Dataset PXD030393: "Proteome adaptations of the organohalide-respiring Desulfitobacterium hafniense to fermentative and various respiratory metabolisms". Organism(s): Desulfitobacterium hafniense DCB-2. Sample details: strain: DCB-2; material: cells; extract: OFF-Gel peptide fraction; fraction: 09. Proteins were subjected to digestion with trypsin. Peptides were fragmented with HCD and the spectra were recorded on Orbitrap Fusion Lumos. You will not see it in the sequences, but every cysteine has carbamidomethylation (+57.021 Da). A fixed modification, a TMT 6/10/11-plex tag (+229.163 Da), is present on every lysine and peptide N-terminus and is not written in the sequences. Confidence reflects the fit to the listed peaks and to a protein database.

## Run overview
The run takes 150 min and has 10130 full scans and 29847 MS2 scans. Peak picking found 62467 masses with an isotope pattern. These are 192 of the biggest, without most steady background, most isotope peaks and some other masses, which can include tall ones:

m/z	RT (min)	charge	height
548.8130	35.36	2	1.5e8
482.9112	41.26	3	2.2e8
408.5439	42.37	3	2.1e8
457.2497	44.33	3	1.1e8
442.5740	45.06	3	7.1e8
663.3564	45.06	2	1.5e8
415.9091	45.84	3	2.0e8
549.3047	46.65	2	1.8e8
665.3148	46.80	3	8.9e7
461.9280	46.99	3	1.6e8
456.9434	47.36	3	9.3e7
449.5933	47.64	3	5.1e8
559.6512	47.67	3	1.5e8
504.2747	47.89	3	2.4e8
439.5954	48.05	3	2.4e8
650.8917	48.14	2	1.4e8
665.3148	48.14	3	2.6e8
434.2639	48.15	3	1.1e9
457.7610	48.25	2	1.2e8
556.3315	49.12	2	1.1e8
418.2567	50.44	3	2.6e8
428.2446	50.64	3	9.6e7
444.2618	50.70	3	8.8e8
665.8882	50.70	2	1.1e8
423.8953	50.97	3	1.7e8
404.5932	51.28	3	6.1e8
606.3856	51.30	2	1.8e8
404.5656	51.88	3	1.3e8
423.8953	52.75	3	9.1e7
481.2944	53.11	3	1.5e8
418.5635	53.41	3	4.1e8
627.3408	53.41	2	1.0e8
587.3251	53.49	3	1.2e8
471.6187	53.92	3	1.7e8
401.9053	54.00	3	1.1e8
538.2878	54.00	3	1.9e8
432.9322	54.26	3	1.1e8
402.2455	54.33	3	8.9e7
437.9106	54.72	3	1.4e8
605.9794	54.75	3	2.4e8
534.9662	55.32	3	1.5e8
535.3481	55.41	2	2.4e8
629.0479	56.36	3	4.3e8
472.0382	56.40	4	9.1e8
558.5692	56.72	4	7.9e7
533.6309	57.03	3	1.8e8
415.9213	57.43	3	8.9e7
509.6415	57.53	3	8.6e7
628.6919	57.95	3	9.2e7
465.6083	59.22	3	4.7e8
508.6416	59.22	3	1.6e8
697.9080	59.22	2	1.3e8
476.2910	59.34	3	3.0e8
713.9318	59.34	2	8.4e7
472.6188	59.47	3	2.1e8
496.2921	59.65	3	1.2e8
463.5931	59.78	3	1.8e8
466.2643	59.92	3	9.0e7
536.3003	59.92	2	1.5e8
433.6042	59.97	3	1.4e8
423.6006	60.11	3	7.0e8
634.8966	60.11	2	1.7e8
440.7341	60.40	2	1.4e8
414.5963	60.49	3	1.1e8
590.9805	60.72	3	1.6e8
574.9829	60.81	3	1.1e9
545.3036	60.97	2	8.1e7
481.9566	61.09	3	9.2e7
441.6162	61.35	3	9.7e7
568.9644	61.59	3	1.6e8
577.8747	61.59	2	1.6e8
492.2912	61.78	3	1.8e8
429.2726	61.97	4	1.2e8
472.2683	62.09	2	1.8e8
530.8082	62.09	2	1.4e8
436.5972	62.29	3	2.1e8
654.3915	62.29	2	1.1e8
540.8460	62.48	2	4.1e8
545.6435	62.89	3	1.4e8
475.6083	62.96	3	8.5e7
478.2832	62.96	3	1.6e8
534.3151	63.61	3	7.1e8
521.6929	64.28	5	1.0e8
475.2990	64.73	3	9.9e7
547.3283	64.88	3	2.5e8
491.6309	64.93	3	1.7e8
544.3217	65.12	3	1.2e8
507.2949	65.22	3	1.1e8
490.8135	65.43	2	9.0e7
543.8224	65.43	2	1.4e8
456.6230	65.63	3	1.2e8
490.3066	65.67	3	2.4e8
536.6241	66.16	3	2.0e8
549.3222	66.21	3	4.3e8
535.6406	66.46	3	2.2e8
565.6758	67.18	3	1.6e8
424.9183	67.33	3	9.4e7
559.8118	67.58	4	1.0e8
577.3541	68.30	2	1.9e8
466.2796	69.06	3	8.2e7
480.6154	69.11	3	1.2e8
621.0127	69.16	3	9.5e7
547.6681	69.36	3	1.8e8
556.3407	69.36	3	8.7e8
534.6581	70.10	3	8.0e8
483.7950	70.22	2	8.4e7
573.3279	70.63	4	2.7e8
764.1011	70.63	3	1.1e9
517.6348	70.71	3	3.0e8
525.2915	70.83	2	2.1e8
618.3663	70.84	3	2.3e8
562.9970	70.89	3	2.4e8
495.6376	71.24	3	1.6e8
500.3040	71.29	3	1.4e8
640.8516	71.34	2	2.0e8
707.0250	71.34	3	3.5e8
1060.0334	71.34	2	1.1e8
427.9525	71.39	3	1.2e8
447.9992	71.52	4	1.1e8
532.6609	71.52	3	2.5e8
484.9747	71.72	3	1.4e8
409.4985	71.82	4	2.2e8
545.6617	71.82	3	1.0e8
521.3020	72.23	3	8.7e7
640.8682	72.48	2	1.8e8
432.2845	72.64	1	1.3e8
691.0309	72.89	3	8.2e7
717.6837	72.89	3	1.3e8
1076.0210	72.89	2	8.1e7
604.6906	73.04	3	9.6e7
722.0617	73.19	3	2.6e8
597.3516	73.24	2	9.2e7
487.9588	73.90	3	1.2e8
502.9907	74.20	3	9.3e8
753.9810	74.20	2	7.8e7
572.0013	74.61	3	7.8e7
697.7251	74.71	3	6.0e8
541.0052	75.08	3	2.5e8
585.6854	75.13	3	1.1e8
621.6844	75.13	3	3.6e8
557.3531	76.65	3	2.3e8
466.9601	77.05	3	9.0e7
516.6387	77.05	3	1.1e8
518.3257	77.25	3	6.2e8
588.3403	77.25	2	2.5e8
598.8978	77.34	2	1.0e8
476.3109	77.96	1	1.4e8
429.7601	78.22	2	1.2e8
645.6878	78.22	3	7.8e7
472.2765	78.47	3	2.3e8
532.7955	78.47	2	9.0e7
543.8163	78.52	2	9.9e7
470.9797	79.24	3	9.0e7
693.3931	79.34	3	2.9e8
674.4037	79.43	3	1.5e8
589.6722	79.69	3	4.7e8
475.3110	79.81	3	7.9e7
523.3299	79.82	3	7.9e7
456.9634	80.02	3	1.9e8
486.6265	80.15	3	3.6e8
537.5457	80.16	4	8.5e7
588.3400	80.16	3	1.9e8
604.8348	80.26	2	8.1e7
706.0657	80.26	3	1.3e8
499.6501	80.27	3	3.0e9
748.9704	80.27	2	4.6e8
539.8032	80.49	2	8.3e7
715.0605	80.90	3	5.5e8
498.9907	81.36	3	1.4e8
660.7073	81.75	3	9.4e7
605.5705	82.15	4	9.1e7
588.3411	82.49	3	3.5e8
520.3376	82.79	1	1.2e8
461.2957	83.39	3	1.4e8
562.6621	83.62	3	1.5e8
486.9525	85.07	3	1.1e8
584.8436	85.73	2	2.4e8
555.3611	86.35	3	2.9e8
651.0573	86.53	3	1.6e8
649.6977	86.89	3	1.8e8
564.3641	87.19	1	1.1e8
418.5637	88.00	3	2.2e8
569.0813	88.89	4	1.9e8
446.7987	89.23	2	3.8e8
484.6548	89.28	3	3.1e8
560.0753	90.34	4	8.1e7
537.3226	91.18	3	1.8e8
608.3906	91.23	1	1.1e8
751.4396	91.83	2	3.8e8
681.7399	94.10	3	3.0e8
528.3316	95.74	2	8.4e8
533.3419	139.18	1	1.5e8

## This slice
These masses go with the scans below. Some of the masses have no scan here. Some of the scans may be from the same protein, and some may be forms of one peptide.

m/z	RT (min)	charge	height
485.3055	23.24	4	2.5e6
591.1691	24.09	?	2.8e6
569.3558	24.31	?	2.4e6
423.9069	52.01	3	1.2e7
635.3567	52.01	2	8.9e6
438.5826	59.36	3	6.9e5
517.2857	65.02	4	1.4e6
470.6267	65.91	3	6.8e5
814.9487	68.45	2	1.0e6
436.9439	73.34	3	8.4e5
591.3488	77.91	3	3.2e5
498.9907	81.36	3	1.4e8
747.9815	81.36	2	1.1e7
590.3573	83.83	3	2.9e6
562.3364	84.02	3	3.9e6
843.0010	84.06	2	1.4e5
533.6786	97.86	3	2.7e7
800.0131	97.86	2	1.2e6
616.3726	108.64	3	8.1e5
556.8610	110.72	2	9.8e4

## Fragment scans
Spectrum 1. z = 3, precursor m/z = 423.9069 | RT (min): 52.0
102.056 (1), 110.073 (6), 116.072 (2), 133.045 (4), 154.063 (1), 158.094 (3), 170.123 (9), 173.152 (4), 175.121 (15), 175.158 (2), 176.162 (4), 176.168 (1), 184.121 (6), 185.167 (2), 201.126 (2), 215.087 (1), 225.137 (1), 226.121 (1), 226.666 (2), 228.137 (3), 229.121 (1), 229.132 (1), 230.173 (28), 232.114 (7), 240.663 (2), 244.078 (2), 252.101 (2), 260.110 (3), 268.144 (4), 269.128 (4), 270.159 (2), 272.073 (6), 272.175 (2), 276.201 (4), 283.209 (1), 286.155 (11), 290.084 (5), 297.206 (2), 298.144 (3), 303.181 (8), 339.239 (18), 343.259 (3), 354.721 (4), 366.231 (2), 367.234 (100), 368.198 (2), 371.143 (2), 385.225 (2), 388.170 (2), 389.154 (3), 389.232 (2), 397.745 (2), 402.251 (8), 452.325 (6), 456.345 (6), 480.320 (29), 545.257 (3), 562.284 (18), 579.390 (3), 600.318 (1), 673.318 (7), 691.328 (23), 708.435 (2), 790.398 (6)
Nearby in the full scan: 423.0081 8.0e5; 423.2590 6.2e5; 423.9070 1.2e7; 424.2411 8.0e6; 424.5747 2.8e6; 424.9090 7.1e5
Possible peptides:
1. HIVECVQR (0.99)
From: Protein-glutamate methylesterase/protein-glutamine glutaminase (cheB, B8FTR9)
Fragment matches: y1 at 175.121 | y2 at 303.181 | y3 at 402.251 | y4 at 562.284 | y5 at 691.328 | y6 at 790.398 | b1 at 367.234 | b1++ at 184.121 | b2 at 480.320 | b2++ at 240.663 | b3 at 579.390 | b4 at 708.435 | b4++ at 354.721 | y1-NH3 at 158.094 | y2-NH3 at 286.155 | y3-NH3 at 385.225 | y4-NH3 at 545.257 | y5-H2O at 673.318 | a1 at 339.239 | a2 at 452.325 | internal-VE-CO at 201.126 | internal-VQ at 228.137 | internal-VE at 229.121 | internal-CV-CO at 232.114 | internal-CV at 260.110 | internal-EC-H2O at 272.073 | internal-EC at 290.084 | internal-VEC-H2O at 371.143 | internal-CVQ at 388.170 | internal-VEC at 389.154 | immonium E at 102.056 | immonium H at 110.073 | immonium C(cam) at 133.045 | tag ion at 230.173

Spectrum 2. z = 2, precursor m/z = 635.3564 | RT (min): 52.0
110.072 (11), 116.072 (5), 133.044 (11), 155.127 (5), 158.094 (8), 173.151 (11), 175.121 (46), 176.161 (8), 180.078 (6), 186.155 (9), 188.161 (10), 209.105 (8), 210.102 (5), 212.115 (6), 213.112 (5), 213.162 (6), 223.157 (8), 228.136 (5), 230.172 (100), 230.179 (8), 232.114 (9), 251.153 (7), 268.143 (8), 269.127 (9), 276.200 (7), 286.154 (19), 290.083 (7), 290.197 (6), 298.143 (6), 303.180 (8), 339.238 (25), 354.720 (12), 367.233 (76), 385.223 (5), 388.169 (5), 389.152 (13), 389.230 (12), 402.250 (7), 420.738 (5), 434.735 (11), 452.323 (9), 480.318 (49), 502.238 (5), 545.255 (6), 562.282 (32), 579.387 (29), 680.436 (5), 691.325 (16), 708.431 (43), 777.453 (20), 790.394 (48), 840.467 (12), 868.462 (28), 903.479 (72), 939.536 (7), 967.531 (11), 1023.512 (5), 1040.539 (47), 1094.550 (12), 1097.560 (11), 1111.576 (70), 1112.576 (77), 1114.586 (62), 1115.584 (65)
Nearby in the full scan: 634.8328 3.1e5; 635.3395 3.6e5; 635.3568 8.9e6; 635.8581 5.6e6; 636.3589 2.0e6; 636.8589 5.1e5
The same neutral mass as scan 1, at another charge and at about the same time. Shared peaks include that scan's b4, b4++, y1, y2, y3, y4, y5 and y6.
Possible peptides:
1. HIVECVQR (0.99)
From: Protein-glutamate methylesterase/protein-glutamine glutaminase (cheB, B8FTR9)
Fragment matches: y1 at 175.121 | y2 at 303.180 | y3 at 402.250 | y4 at 562.282 | y5 at 691.325 | y6 at 790.394 | y7 at 903.479 | b1 at 367.233 | b2 at 480.318 | b3 at 579.387 | b4 at 708.431 | b4++ at 354.720 | b5 at 868.462 | b5++ at 434.735 | b6 at 967.531 | y1-NH3 at 158.094 | y2-NH3 at 286.154 | y3-NH3 at 385.223 | y4-NH3 at 545.255 | a1 at 339.238 | a2 at 452.323 | a4 at 680.436 | a5 at 840.467 | a6 at 939.536 | internal-IV at 213.162 | internal-VQ at 228.136 | internal-EC at 290.083 | internal-CVQ at 388.169 | internal-VEC at 389.152 | internal-IVEC at 502.238 | immonium H at 110.072 | immonium C(cam) at 133.044 | tag ion at 230.172

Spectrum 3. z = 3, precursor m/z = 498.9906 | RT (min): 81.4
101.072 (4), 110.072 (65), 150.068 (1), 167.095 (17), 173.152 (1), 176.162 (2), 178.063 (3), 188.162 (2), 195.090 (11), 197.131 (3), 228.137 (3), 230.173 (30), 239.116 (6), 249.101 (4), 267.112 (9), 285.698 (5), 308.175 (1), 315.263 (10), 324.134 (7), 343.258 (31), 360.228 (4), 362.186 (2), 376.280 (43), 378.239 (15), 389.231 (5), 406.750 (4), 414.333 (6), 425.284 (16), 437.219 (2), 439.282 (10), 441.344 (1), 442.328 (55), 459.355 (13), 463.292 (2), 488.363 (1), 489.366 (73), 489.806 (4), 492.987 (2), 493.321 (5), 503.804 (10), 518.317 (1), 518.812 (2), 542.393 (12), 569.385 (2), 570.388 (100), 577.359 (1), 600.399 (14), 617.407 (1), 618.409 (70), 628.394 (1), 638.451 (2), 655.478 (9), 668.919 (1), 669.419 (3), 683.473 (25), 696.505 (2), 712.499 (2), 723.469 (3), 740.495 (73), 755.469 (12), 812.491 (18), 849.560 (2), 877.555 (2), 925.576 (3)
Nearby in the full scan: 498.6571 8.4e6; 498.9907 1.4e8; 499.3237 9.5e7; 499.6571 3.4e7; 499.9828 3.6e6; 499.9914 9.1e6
Possible peptides:
1. LVQIGHELK (0.99)
From: Chemotaxis protein CheA (Dhaf_4155, B8FTS1)
Fragment matches: y1 at 376.280 | y2 at 489.366 | y3 at 618.409 | y4 at 755.469 | y4++ at 378.239 | y5 at 812.491 | y5++ at 406.750 | y6 at 925.576 | y6++ at 463.292 | b1 at 343.258 | b2 at 442.328 | b3 at 570.388 | b4 at 683.473 | b5 at 740.495 | b6 at 877.555 | b6++ at 439.282 | b7++ at 503.804 | y3-H2O at 600.399 | y7-H2O++ at 518.317 | y7-NH3++ at 518.812 | b5-NH3 at 723.469 | a1 at 315.263 | a2 at 414.333 | a3 at 542.393 | a4 at 655.478 | a5 at 712.499 | a6 at 849.560 | parent-H2O+++ at 492.987 | internal-GH-CO at 167.095 | internal-GH at 195.090 | internal-VQ at 228.137 | internal-HE-CO at 239.116 | internal-HE-H2O at 249.101 | internal-HE at 267.112 | internal-IGH at 308.175 | internal-GHE at 324.134 | internal-IGHE at 437.219 | immonium Q at 101.072 | immonium H at 110.072 | tag ion at 230.173

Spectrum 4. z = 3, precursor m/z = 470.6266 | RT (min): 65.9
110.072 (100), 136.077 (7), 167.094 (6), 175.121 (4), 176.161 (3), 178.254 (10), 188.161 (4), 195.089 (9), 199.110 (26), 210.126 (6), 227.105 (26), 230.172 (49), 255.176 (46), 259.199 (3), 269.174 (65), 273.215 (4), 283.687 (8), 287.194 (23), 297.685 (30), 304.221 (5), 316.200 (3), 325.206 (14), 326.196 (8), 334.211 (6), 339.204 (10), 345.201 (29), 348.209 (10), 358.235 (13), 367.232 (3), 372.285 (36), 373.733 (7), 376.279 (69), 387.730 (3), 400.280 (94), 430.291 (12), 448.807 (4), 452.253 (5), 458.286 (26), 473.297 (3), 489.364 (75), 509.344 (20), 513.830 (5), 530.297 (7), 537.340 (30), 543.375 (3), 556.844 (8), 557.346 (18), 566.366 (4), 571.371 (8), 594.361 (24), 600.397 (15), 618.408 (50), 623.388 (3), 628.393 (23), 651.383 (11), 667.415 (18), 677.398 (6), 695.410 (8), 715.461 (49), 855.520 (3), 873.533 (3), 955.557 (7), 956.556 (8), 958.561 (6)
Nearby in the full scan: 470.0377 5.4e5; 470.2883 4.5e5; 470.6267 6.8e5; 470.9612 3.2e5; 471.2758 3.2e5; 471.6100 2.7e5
Possible peptides:
1. GLHGTPELK (0.99)
From: DUF1694 domain-containing protein (Dhaf_4210, B8FTX5)
Fragment matches: y1 at 376.279 | y2 at 489.364 | y3 at 618.408 | y4 at 715.461 | y4++ at 358.235 | y6 at 873.533 | b1 at 287.194 | b2 at 400.280 | b3 at 537.340 | b3++ at 269.174 | b4 at 594.361 | b4++ at 297.685 | b5 at 695.410 | b5++ at 348.209 | y3-H2O at 600.397 | y6-H2O at 855.520 | b5-H2O at 677.398 | b5-H2O++ at 339.204 | b6-H2O++ at 387.730 | b7-H2O++ at 452.253 | a1 at 259.199 | a2 at 372.285 | a3 at 509.344 | a4 at 566.366 | a5 at 667.415 | internal-HG-CO at 167.094 | internal-HG at 195.089 | internal-TP at 199.110 | internal-PE at 227.105 | immonium H at 110.072 | tag ion at 230.172

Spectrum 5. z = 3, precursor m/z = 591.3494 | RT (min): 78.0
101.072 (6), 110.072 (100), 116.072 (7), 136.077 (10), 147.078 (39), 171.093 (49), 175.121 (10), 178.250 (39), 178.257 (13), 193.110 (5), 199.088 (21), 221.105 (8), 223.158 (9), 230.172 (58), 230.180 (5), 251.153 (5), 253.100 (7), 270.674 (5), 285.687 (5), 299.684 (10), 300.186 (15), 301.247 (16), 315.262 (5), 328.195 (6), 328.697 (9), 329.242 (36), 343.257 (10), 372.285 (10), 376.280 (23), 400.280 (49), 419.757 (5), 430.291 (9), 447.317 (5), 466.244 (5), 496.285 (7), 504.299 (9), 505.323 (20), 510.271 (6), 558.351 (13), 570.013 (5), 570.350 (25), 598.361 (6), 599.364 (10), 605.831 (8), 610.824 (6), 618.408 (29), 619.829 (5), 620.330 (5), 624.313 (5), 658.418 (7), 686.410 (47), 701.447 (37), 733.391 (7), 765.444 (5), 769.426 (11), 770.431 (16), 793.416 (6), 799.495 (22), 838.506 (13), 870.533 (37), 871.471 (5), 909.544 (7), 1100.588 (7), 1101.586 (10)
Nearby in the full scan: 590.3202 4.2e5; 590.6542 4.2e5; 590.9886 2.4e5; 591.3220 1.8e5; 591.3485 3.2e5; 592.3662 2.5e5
Possible peptides:
1. LSQQIAHM(+15.99)IEK (0.99)
From: Serine/threonine protein kinase (Dhaf_2036, B8FRF8)
Fragment matches: y1 at 376.280 | y2 at 505.323 | y3 at 618.408 | y4 at 765.444 | b1 at 343.257 | b2 at 430.291 | b3 at 558.351 | b4 at 686.410 | b5 at 799.495 | b6 at 870.533 | b7++ at 504.299 | y4-CH4SO at 701.447 | y5-CH4SO at 838.506 | y6-CH4SO at 909.544 | a1 at 315.262 | a4 at 658.418 | parent-CH4SO+++ at 570.013 | immonium Q at 101.072 | immonium H at 110.072 | tag ion at 230.172

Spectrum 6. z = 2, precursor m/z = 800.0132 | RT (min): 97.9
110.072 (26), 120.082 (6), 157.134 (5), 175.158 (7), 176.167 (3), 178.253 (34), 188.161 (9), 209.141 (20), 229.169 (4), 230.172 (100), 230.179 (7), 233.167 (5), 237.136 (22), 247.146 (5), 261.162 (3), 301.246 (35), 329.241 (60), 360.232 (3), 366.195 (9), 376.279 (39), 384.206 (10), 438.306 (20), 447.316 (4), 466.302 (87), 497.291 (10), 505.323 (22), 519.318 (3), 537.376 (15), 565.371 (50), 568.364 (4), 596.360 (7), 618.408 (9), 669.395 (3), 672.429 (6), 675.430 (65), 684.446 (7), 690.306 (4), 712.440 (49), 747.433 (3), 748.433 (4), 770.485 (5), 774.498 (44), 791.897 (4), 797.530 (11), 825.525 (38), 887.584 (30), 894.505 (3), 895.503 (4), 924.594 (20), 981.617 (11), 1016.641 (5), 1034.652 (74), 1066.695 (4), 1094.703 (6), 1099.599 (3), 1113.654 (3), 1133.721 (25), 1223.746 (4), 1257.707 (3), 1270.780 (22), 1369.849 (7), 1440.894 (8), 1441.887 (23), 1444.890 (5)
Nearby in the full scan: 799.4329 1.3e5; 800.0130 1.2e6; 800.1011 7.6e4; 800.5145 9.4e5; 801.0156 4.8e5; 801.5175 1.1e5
Possible peptides:
1. VHVFLVGLEK (0.99)
From: 4Fe-4S ferredoxin-type domain-containing protein (Dhaf_3083, B8G045)
Fragment matches: y1 at 376.279 | y2 at 505.323 | y3 at 618.408 | y4 at 675.430 | y5 at 774.498 | y6 at 887.584 | y7 at 1034.652 | y8 at 1133.721 | y9 at 1270.780 | b1 at 329.241 | b2 at 466.302 | b3 at 565.371 | b4 at 712.440 | b5 at 825.525 | b6 at 924.594 | b7 at 981.617 | b8 at 1094.703 | b9 at 1223.746 | y7-H2O at 1016.641 | a1 at 301.246 | a2 at 438.306 | a3 at 537.376 | a4 at 684.446 | a5 at 797.530 | internal-HV-CO at 209.141 | internal-FL-CO at 233.167 | internal-HV at 237.136 | internal-VF at 247.146 | internal-FL at 261.162 | internal-VFL at 360.232 | internal-HVF at 384.206 | internal-HVFL at 497.291 | immonium H at 110.072 | immonium F at 120.082 | tag ion at 230.172
Likely interfering peptide: AFAVEFFGGHGNYPPQAK, 3+, precursor 799.10. Ions: y2 at 447.316 | b3 at 519.318 | y4 at 672.429 | b5 at 747.433 | b6 at 894.505

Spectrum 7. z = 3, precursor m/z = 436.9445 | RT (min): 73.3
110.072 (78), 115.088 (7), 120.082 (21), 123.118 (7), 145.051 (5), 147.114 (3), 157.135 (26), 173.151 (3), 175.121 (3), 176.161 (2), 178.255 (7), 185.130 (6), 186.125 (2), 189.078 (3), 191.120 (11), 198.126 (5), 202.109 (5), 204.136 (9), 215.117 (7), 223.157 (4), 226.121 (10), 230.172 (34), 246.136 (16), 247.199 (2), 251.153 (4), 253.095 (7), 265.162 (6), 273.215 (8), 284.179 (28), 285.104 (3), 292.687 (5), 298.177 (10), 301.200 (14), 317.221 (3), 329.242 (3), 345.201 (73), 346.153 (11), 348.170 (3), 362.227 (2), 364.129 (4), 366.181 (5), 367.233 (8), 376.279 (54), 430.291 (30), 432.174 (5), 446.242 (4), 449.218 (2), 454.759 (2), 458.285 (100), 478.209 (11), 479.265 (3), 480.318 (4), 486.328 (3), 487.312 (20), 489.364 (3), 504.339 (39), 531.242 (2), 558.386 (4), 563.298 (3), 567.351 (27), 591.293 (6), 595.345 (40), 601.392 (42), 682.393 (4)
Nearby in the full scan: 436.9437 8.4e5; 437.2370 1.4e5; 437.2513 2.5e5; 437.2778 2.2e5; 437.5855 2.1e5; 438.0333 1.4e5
Possible peptides:
1. DLHLPQK (0.98)
From: 2-isopropylmalate synthase (Dhaf_2055, B8FRV4)
Fragment matches: y1 at 376.279 | y2 at 504.339 | y3 at 601.392 | y3++ at 301.200 | b1 at 345.201 | b2 at 458.285 | b3 at 595.345 | b3++ at 298.177 | y2-H2O at 486.328 | y2-NH3 at 487.312 | y3-NH3++ at 292.687 | a2 at 430.291 | a3 at 567.351 | internal-PQ-CO at 198.126 | internal-LH-CO at 223.157 | internal-PQ at 226.121 | internal-LH at 251.153 | immonium H at 110.072 | tag ion at 230.172

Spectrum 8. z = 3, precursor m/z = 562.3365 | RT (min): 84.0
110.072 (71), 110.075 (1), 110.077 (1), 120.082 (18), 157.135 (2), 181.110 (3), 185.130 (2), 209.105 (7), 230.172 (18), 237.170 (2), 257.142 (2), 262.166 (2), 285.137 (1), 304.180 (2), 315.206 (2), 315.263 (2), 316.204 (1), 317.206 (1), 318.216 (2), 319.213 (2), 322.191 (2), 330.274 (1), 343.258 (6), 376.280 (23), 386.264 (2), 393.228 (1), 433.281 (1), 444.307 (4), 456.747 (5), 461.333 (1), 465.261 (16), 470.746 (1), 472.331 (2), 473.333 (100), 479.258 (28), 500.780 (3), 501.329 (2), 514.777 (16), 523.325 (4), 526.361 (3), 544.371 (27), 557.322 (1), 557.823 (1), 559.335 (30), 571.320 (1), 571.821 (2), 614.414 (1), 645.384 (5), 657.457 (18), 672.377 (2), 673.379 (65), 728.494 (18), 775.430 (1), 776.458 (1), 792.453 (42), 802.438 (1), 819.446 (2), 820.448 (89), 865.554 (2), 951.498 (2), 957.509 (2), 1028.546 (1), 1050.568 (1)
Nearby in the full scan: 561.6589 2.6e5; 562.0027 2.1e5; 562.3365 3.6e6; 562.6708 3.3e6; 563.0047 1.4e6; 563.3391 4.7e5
Possible peptides:
1. LTDNFHALAPK (0.99)
From: Serine/threonine protein kinase (Dhaf_2036, B8FRF8)
Fragment matches: y1 at 376.280 | y2 at 473.333 | y2++ at 237.170 | y3 at 544.371 | y4 at 657.457 | y5 at 728.494 | y6 at 865.554 | y6++ at 433.281 | b1 at 343.258 | b2 at 444.307 | b3 at 559.335 | b4 at 673.379 | b5 at 820.448 | b6 at 957.509 | b6++ at 479.258 | b7 at 1028.546 | b7++ at 514.777 | b8++ at 571.320 | y3-H2O at 526.361 | b5-H2O at 802.438 | b6-NH3++ at 470.746 | a1 at 315.263 | a4 at 645.384 | a5 at 792.453 | internal-AL-CO at 157.135 | internal-HA-CO at 181.110 | internal-AL at 185.130 | internal-HA at 209.105 | internal-FH-CO at 257.142 | internal-FH at 285.137 | internal-HAL at 322.191 | internal-HALA at 393.228 | immonium H at 110.072 | immonium F at 120.082 | tag ion at 230.172

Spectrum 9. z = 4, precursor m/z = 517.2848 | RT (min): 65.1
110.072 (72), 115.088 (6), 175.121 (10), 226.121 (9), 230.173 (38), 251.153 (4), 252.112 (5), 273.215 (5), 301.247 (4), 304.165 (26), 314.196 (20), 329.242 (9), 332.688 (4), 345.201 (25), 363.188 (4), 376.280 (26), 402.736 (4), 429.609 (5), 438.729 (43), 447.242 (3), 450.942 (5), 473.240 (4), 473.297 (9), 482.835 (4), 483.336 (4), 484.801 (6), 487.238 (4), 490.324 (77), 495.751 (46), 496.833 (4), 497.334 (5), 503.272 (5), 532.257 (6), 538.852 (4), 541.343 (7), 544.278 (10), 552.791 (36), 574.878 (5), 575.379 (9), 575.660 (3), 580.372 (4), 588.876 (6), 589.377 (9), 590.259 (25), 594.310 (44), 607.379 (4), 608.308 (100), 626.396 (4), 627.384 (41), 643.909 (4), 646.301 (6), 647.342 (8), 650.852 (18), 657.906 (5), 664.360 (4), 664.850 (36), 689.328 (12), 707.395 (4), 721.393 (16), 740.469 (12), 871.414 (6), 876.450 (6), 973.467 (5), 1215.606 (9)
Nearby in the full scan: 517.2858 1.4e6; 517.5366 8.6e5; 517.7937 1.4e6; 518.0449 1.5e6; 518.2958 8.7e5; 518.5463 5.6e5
Possible peptides:
1. VPSRPLLM(+15.99)THVGNDER (0.90)
From: NADH dehydrogenase (Ubiquinone) 30 kDa subunit (Dhaf_4284, B8FUL9)
Fragment matches: y1 at 175.121 | y2 at 304.165 | y5 at 590.259 | y6 at 689.328 | b1 at 329.242 | b7++ at 496.833 | a1 at 301.247 | immonium H at 110.072 | tag ion at 230.173
Likely interfering peptide: DYRPDNPQILHNK, 4+, precursor 517.79. Ions: y1 at 376.280 | y2 at 490.324 | y3 at 627.384 | y4 at 740.469 | b5 at 876.450 | b8 at 1215.606

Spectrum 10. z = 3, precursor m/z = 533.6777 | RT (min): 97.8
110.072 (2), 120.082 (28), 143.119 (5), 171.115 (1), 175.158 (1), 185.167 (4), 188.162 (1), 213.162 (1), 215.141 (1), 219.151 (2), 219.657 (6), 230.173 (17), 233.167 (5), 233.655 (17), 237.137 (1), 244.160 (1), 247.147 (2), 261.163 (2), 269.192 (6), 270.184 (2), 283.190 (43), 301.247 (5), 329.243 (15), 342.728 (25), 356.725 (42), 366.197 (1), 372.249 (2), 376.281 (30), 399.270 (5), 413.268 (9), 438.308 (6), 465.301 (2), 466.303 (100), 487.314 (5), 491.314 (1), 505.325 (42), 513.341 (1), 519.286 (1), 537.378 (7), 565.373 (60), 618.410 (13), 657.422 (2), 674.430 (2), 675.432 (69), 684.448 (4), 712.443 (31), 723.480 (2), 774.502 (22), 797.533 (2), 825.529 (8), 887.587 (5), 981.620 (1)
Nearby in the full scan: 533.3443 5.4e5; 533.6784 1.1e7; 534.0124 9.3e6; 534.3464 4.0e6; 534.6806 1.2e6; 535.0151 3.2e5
Same neutral mass as scan 6, in a different charge state and at about the same time. Shared peaks include scan 6's b5, b7, y1, y2, y3, y4, y5 and y6.
Possible peptides:
1. VHVFLVGLEK (0.99)
From: 4Fe-4S ferredoxin-type domain-containing protein (Dhaf_3083, B8G045)
Fragment matches: y1 at 376.281 | y2 at 505.325 | y3 at 618.410 | y4 at 675.432 | y5 at 774.502 | y6 at 887.587 | b1 at 329.243 | b2 at 466.303 | b2++ at 233.655 | b3 at 565.373 | b3++ at 283.190 | b4 at 712.443 | b4++ at 356.725 | b5 at 825.529 | b5++ at 413.268 | b7 at 981.620 | b7++ at 491.314 | y2-H2O at 487.314 | y2-H2O++ at 244.160 | y4-H2O at 657.422 | a1 at 301.247 | a2 at 438.308 | a3 at 537.378 | a4 at 684.448 | a5 at 797.533 | internal-GL-CO at 143.119 | internal-GL at 171.115 | internal-LV-CO at 185.167 | internal-LV at 213.162 | internal-VF-CO at 219.151 | internal-FL-CO at 233.167 | internal-HV at 237.137 | internal-VF at 247.147 | internal-FL at 261.163 | internal-LVG at 270.184 | immonium H at 110.072 | immonium F at 120.082 | tag ion at 230.173

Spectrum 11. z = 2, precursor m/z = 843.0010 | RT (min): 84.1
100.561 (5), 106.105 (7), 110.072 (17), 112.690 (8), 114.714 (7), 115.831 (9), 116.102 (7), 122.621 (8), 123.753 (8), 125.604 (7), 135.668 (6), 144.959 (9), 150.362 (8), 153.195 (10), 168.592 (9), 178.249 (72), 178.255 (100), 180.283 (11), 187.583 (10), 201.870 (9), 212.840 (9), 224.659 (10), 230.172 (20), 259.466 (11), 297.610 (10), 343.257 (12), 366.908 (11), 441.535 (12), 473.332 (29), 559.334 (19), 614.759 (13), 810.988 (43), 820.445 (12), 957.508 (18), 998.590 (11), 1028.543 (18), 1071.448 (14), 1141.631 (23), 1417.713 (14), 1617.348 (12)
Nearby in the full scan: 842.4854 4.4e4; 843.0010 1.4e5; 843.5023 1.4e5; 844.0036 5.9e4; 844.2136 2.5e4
The same neutral mass as scan 8, at another charge and at about the same time. Recurring here: scan 8's b1, b3, b5, b6, b7 and y2.
Possible peptides:
1. LTDNFHALAPK (0.99)
From: Serine/threonine protein kinase (Dhaf_2036, B8FRF8)
Fragment matches: y2 at 473.332 | b1 at 343.257 | b3 at 559.334 | b5 at 820.445 | b6 at 957.508 | b7 at 1028.543 | b8 at 1141.631 | immonium H at 110.072 | tag ion at 230.172

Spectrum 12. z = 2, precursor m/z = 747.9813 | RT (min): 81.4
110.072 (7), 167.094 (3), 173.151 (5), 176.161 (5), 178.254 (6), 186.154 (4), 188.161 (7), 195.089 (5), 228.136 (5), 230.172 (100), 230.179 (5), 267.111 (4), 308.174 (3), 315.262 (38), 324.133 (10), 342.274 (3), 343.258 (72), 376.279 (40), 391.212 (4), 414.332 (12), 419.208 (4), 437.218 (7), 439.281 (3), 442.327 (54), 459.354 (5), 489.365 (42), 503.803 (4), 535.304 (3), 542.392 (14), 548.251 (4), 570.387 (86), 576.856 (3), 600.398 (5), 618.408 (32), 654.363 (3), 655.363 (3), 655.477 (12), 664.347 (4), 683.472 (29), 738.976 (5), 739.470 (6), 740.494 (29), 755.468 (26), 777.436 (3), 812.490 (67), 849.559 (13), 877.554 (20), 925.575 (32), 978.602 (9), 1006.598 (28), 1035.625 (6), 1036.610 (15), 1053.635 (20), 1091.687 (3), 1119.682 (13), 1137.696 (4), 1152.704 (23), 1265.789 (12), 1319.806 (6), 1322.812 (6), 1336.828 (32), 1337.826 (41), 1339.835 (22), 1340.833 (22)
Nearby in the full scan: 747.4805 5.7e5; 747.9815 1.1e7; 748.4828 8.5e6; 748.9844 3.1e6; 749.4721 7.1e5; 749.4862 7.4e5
The same neutral mass as scan 3, in a different charge state and at about the same time. Shared peaks include scan 3's b6++, b7++, y1, y2, y3, y4, y5 and y6.
Possible peptides:
1. LVQIGHELK (0.99)
From: Chemotaxis protein CheA (Dhaf_4155, B8FTS1)
Fragment matches: y1 at 376.279 | y2 at 489.365 | y3 at 618.408 | y4 at 755.468 | y5 at 812.490 | y6 at 925.575 | y7 at 1053.635 | y8 at 1152.704 | y8++ at 576.856 | b1 at 343.258 | b2 at 442.327 | b3 at 570.387 | b4 at 683.472 | b5 at 740.494 | b6 at 877.554 | b6++ at 439.281 | b7 at 1006.598 | b7++ at 503.803 | b8 at 1119.682 | y3-H2O at 600.398 | y7-H2O at 1035.625 | y7-NH3 at 1036.610 | a1 at 315.262 | a2 at 414.332 | a3 at 542.392 | a4 at 655.477 | a6 at 849.559 | a7 at 978.602 | a8 at 1091.687 | parent-H2O++ at 738.976 | parent-NH3++ at 739.470 | internal-GH-CO at 167.094 | internal-GH at 195.089 | internal-VQ at 228.136 | internal-HE at 267.111 | internal-IGH at 308.174 | internal-GHE at 324.133 | internal-IGHE at 437.218 | immonium H at 110.072 | tag ion at 230.172

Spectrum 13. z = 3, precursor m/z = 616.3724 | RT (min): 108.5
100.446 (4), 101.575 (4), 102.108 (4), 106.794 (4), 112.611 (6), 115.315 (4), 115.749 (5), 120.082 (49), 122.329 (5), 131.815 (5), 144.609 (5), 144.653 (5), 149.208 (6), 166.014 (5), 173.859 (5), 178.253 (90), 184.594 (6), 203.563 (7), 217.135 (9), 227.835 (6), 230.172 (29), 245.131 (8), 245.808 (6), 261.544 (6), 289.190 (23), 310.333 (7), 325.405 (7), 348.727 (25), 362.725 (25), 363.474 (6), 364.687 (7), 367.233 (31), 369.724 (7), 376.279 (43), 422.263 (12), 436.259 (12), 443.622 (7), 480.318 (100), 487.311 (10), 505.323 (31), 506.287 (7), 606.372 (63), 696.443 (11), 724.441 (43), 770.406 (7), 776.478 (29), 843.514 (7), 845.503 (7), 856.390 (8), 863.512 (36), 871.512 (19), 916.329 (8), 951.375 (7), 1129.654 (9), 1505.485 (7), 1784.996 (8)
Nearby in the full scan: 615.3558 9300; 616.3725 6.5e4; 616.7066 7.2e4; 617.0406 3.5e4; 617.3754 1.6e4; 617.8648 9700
Possible peptides:
1. HLPFFLSGLTEK (0.99)
From: 4Fe-4S ferredoxin-type domain-containing protein (Dhaf_3083, B8G045)
Fragment matches: y1 at 376.279 | y2 at 505.323 | y3 at 606.372 | y5 at 776.478 | y6 at 863.512 | b1 at 367.233 | b2 at 480.318 | b3++ at 289.190 | b4 at 724.441 | b4++ at 362.725 | b5 at 871.512 | b5++ at 436.259 | y2-H2O at 487.311 | y6-H2O at 845.503 | a4 at 696.443 | a5 at 843.514 | internal-PF-CO at 217.135 | internal-PF at 245.131 | immonium F at 120.082 | tag ion at 230.172

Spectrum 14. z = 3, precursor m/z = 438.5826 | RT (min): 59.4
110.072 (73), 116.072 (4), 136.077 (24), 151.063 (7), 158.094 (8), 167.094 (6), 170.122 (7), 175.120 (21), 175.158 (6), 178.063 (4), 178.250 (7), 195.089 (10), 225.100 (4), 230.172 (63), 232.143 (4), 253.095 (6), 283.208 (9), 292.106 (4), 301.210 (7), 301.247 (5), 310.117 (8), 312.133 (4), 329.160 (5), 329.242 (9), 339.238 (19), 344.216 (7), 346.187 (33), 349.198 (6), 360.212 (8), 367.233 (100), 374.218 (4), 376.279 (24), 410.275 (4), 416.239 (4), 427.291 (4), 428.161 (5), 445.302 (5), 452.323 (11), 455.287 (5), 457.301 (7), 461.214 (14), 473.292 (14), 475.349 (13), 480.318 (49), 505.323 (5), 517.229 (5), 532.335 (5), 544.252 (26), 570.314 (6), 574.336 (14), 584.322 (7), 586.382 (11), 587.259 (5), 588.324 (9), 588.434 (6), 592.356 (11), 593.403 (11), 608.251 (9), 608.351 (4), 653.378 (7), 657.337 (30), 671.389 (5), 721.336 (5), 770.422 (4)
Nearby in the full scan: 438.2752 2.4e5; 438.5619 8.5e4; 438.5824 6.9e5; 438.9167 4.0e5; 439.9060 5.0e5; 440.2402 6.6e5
Possible peptides:
1. HIILM(+15.99)DNGR (0.99)
From: 4Fe-4S ferredoxin-type domain-containing protein (Dhaf_3083, B8G045)
Fragment matches: y1 at 175.120 | y2 at 232.143 | y3 at 346.187 | y4 at 461.214 | y5 at 608.251 | y6 at 721.336 | b1 at 367.233 | b2 at 480.318 | b3 at 593.403 | b8++ at 570.314 | y1-NH3 at 158.094 | y3-NH3 at 329.160 | y5-CH4SO at 544.252 | y6-CH4SO at 657.337 | y7-CH4SO at 770.422 | a1 at 339.238 | a2 at 452.323 | immonium H at 110.072 | tag ion at 230.172

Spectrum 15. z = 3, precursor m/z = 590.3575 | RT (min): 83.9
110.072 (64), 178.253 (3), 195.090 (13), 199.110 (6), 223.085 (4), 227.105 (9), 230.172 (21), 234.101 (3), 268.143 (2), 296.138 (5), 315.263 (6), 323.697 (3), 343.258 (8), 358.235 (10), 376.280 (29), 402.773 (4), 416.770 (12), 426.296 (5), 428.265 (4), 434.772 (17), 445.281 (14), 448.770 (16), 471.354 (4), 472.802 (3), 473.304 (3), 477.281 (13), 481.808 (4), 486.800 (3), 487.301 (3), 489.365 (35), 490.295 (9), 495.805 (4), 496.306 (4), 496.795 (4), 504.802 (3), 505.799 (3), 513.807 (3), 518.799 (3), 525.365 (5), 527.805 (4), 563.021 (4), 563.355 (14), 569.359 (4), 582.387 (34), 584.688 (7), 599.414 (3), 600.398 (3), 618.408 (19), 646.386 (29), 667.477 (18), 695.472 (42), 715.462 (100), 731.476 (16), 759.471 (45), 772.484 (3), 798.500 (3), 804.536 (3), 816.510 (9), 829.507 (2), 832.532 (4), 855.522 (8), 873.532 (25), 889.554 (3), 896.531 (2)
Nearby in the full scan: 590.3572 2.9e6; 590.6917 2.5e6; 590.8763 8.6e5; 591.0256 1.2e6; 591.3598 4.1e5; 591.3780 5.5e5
Against scan 4, this peptide measures about 359.19 Da heavier. Shared peaks include scan 4's y1, y2, y3, y4, y4++ and y6. Shifted by that mass, divided by the ion's charge: scan 4's b1 to 646.386 (b4 here), b2 to 759.471 (b5 here), b3 to 896.531 (b6 here), b3++ to 448.770 (b6++ here), b4++ to 477.281 (b7++ here).
Possible peptides:
1. LM(+15.99)VGLHGTPELK (0.99)
From: DUF1694 domain-containing protein (Dhaf_4210, B8FTX5)
Fragment matches: y1 at 376.280 | y2 at 489.365 | y3 at 618.408 | y4 at 715.462 | y4++ at 358.235 | y5 at 816.510 | y6 at 873.532 | y7++ at 505.799 | b1 at 343.258 | b2 at 490.295 | b4 at 646.386 | b5 at 759.471 | b6 at 896.531 | b6++ at 448.770 | b7++ at 477.281 | b8++ at 527.805 | y2-H2O at 471.354 | y3-H2O at 600.398 | y5-H2O at 798.500 | y6-H2O at 855.522 | y6-H2O++ at 428.265 | y7-H2O++ at 496.795 | b2-CH4SO at 426.296 | b3-CH4SO at 525.365 | b4-CH4SO at 582.387 | b5-CH4SO at 695.472 | b6-CH4SO at 832.532 | b7-CH4SO at 889.554 | b8-H2O++ at 518.799 | a1 at 315.263 | a5 at 731.476 | internal-HG at 195.090 | internal-TP at 199.110 | internal-PE at 227.105 | internal-HGT at 296.138 | immonium H at 110.072 | tag ion at 230.172

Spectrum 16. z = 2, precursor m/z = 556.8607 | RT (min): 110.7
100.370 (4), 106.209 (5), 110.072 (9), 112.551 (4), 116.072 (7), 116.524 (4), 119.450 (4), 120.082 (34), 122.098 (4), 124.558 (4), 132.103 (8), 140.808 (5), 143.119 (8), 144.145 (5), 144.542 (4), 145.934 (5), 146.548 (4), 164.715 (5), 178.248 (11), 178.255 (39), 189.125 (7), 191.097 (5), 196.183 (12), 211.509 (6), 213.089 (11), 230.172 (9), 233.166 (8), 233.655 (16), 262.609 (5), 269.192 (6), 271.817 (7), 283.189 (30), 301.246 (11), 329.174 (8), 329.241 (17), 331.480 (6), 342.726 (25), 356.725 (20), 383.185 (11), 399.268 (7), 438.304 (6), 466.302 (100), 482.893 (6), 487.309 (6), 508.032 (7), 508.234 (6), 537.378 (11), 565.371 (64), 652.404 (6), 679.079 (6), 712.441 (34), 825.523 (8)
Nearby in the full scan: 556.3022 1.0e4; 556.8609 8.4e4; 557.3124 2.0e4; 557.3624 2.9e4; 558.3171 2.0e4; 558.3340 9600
Against scan 10, the neutral mass is about 486.30 Da lighter. The peaks in common include that scan's b1, b2, b3, b4, b4++ and b5. Shifted by that mass: scan 10's y3 to 132.103 (y1 here), y4 to 189.125 (y2 here).
Possible peptides:
1. VHVFLVGL (0.99)
From: 4Fe-4S ferredoxin-type domain-containing protein (Dhaf_3083, B8G045)
Fragment matches: y1 at 132.103 | y2 at 189.125 | b1 at 329.241 | b2 at 466.302 | b3 at 565.371 | b4 at 712.441 | b4++ at 356.725 | b5 at 825.523 | a1 at 301.246 | a2 at 438.304 | a3 at 537.378 | immonium H at 110.072 | immonium F at 120.082 | tag ion at 230.172

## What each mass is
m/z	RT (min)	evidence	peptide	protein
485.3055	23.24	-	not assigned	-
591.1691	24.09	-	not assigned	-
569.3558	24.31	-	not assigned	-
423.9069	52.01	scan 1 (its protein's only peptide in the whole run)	HIVECVQR	cheB (rests on one peptide)
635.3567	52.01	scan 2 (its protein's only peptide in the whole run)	HIVECVQR	cheB (rests on one peptide)
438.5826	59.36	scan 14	HIILM(+15.99)DNGR	4Fe-4S ferredoxin-type domain-containing protein (B8G045)
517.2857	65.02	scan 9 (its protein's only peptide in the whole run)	VPSRPLLM(+15.99)THVGNDER	NADH dehydrogenase (Ubiquinone) 30 kDa subunit (B8FUL9) (rests on one peptide)
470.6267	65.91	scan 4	GLHGTPELK	DUF1694 domain-containing protein (B8FTX5)
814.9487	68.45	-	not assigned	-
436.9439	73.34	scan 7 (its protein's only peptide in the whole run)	DLHLPQK	2-isopropylmalate synthase (B8FRV4) (rests on one peptide)
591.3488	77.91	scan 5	LSQQIAHM(+15.99)IEK	Serine/threonine protein kinase (B8FRF8)
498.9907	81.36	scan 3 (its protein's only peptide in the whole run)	LVQIGHELK	Chemotaxis protein CheA (B8FTS1) (rests on one peptide)
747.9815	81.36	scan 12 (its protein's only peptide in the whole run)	LVQIGHELK	Chemotaxis protein CheA (B8FTS1) (rests on one peptide)
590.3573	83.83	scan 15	LM(+15.99)VGLHGTPELK	DUF1694 domain-containing protein (B8FTX5)
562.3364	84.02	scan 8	LTDNFHALAPK	Serine/threonine protein kinase (B8FRF8)
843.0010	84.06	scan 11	LTDNFHALAPK	Serine/threonine protein kinase (B8FRF8)
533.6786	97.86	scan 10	VHVFLVGLEK	4Fe-4S ferredoxin-type domain-containing protein (B8G045)
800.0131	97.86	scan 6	VHVFLVGLEK	4Fe-4S ferredoxin-type domain-containing protein (B8G045)
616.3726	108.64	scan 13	HLPFFLSGLTEK	4Fe-4S ferredoxin-type domain-containing protein (B8G045)
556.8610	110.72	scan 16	VHVFLVGL	4Fe-4S ferredoxin-type domain-containing protein (B8G045)

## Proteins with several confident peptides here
- Scans 4 and 15: 2 peptides of DUF1694 domain-containing protein (Dhaf_4210, B8FTX5). These scans cover residues 12-23 of its 123 residues.
- Scans 5, 8 and 11: 2 peptides of Serine/threonine protein kinase (Dhaf_2036, B8FRF8). These scans cover residues 192-202 and 670-680 of its 709 residues.
- Scans 6, 10, 13, 14 and 16: 4 peptides of 4Fe-4S ferredoxin-type domain-containing protein (Dhaf_3083, B8G045). These scans cover residues 229-238, 288-296 and 434-445 of its 717 residues.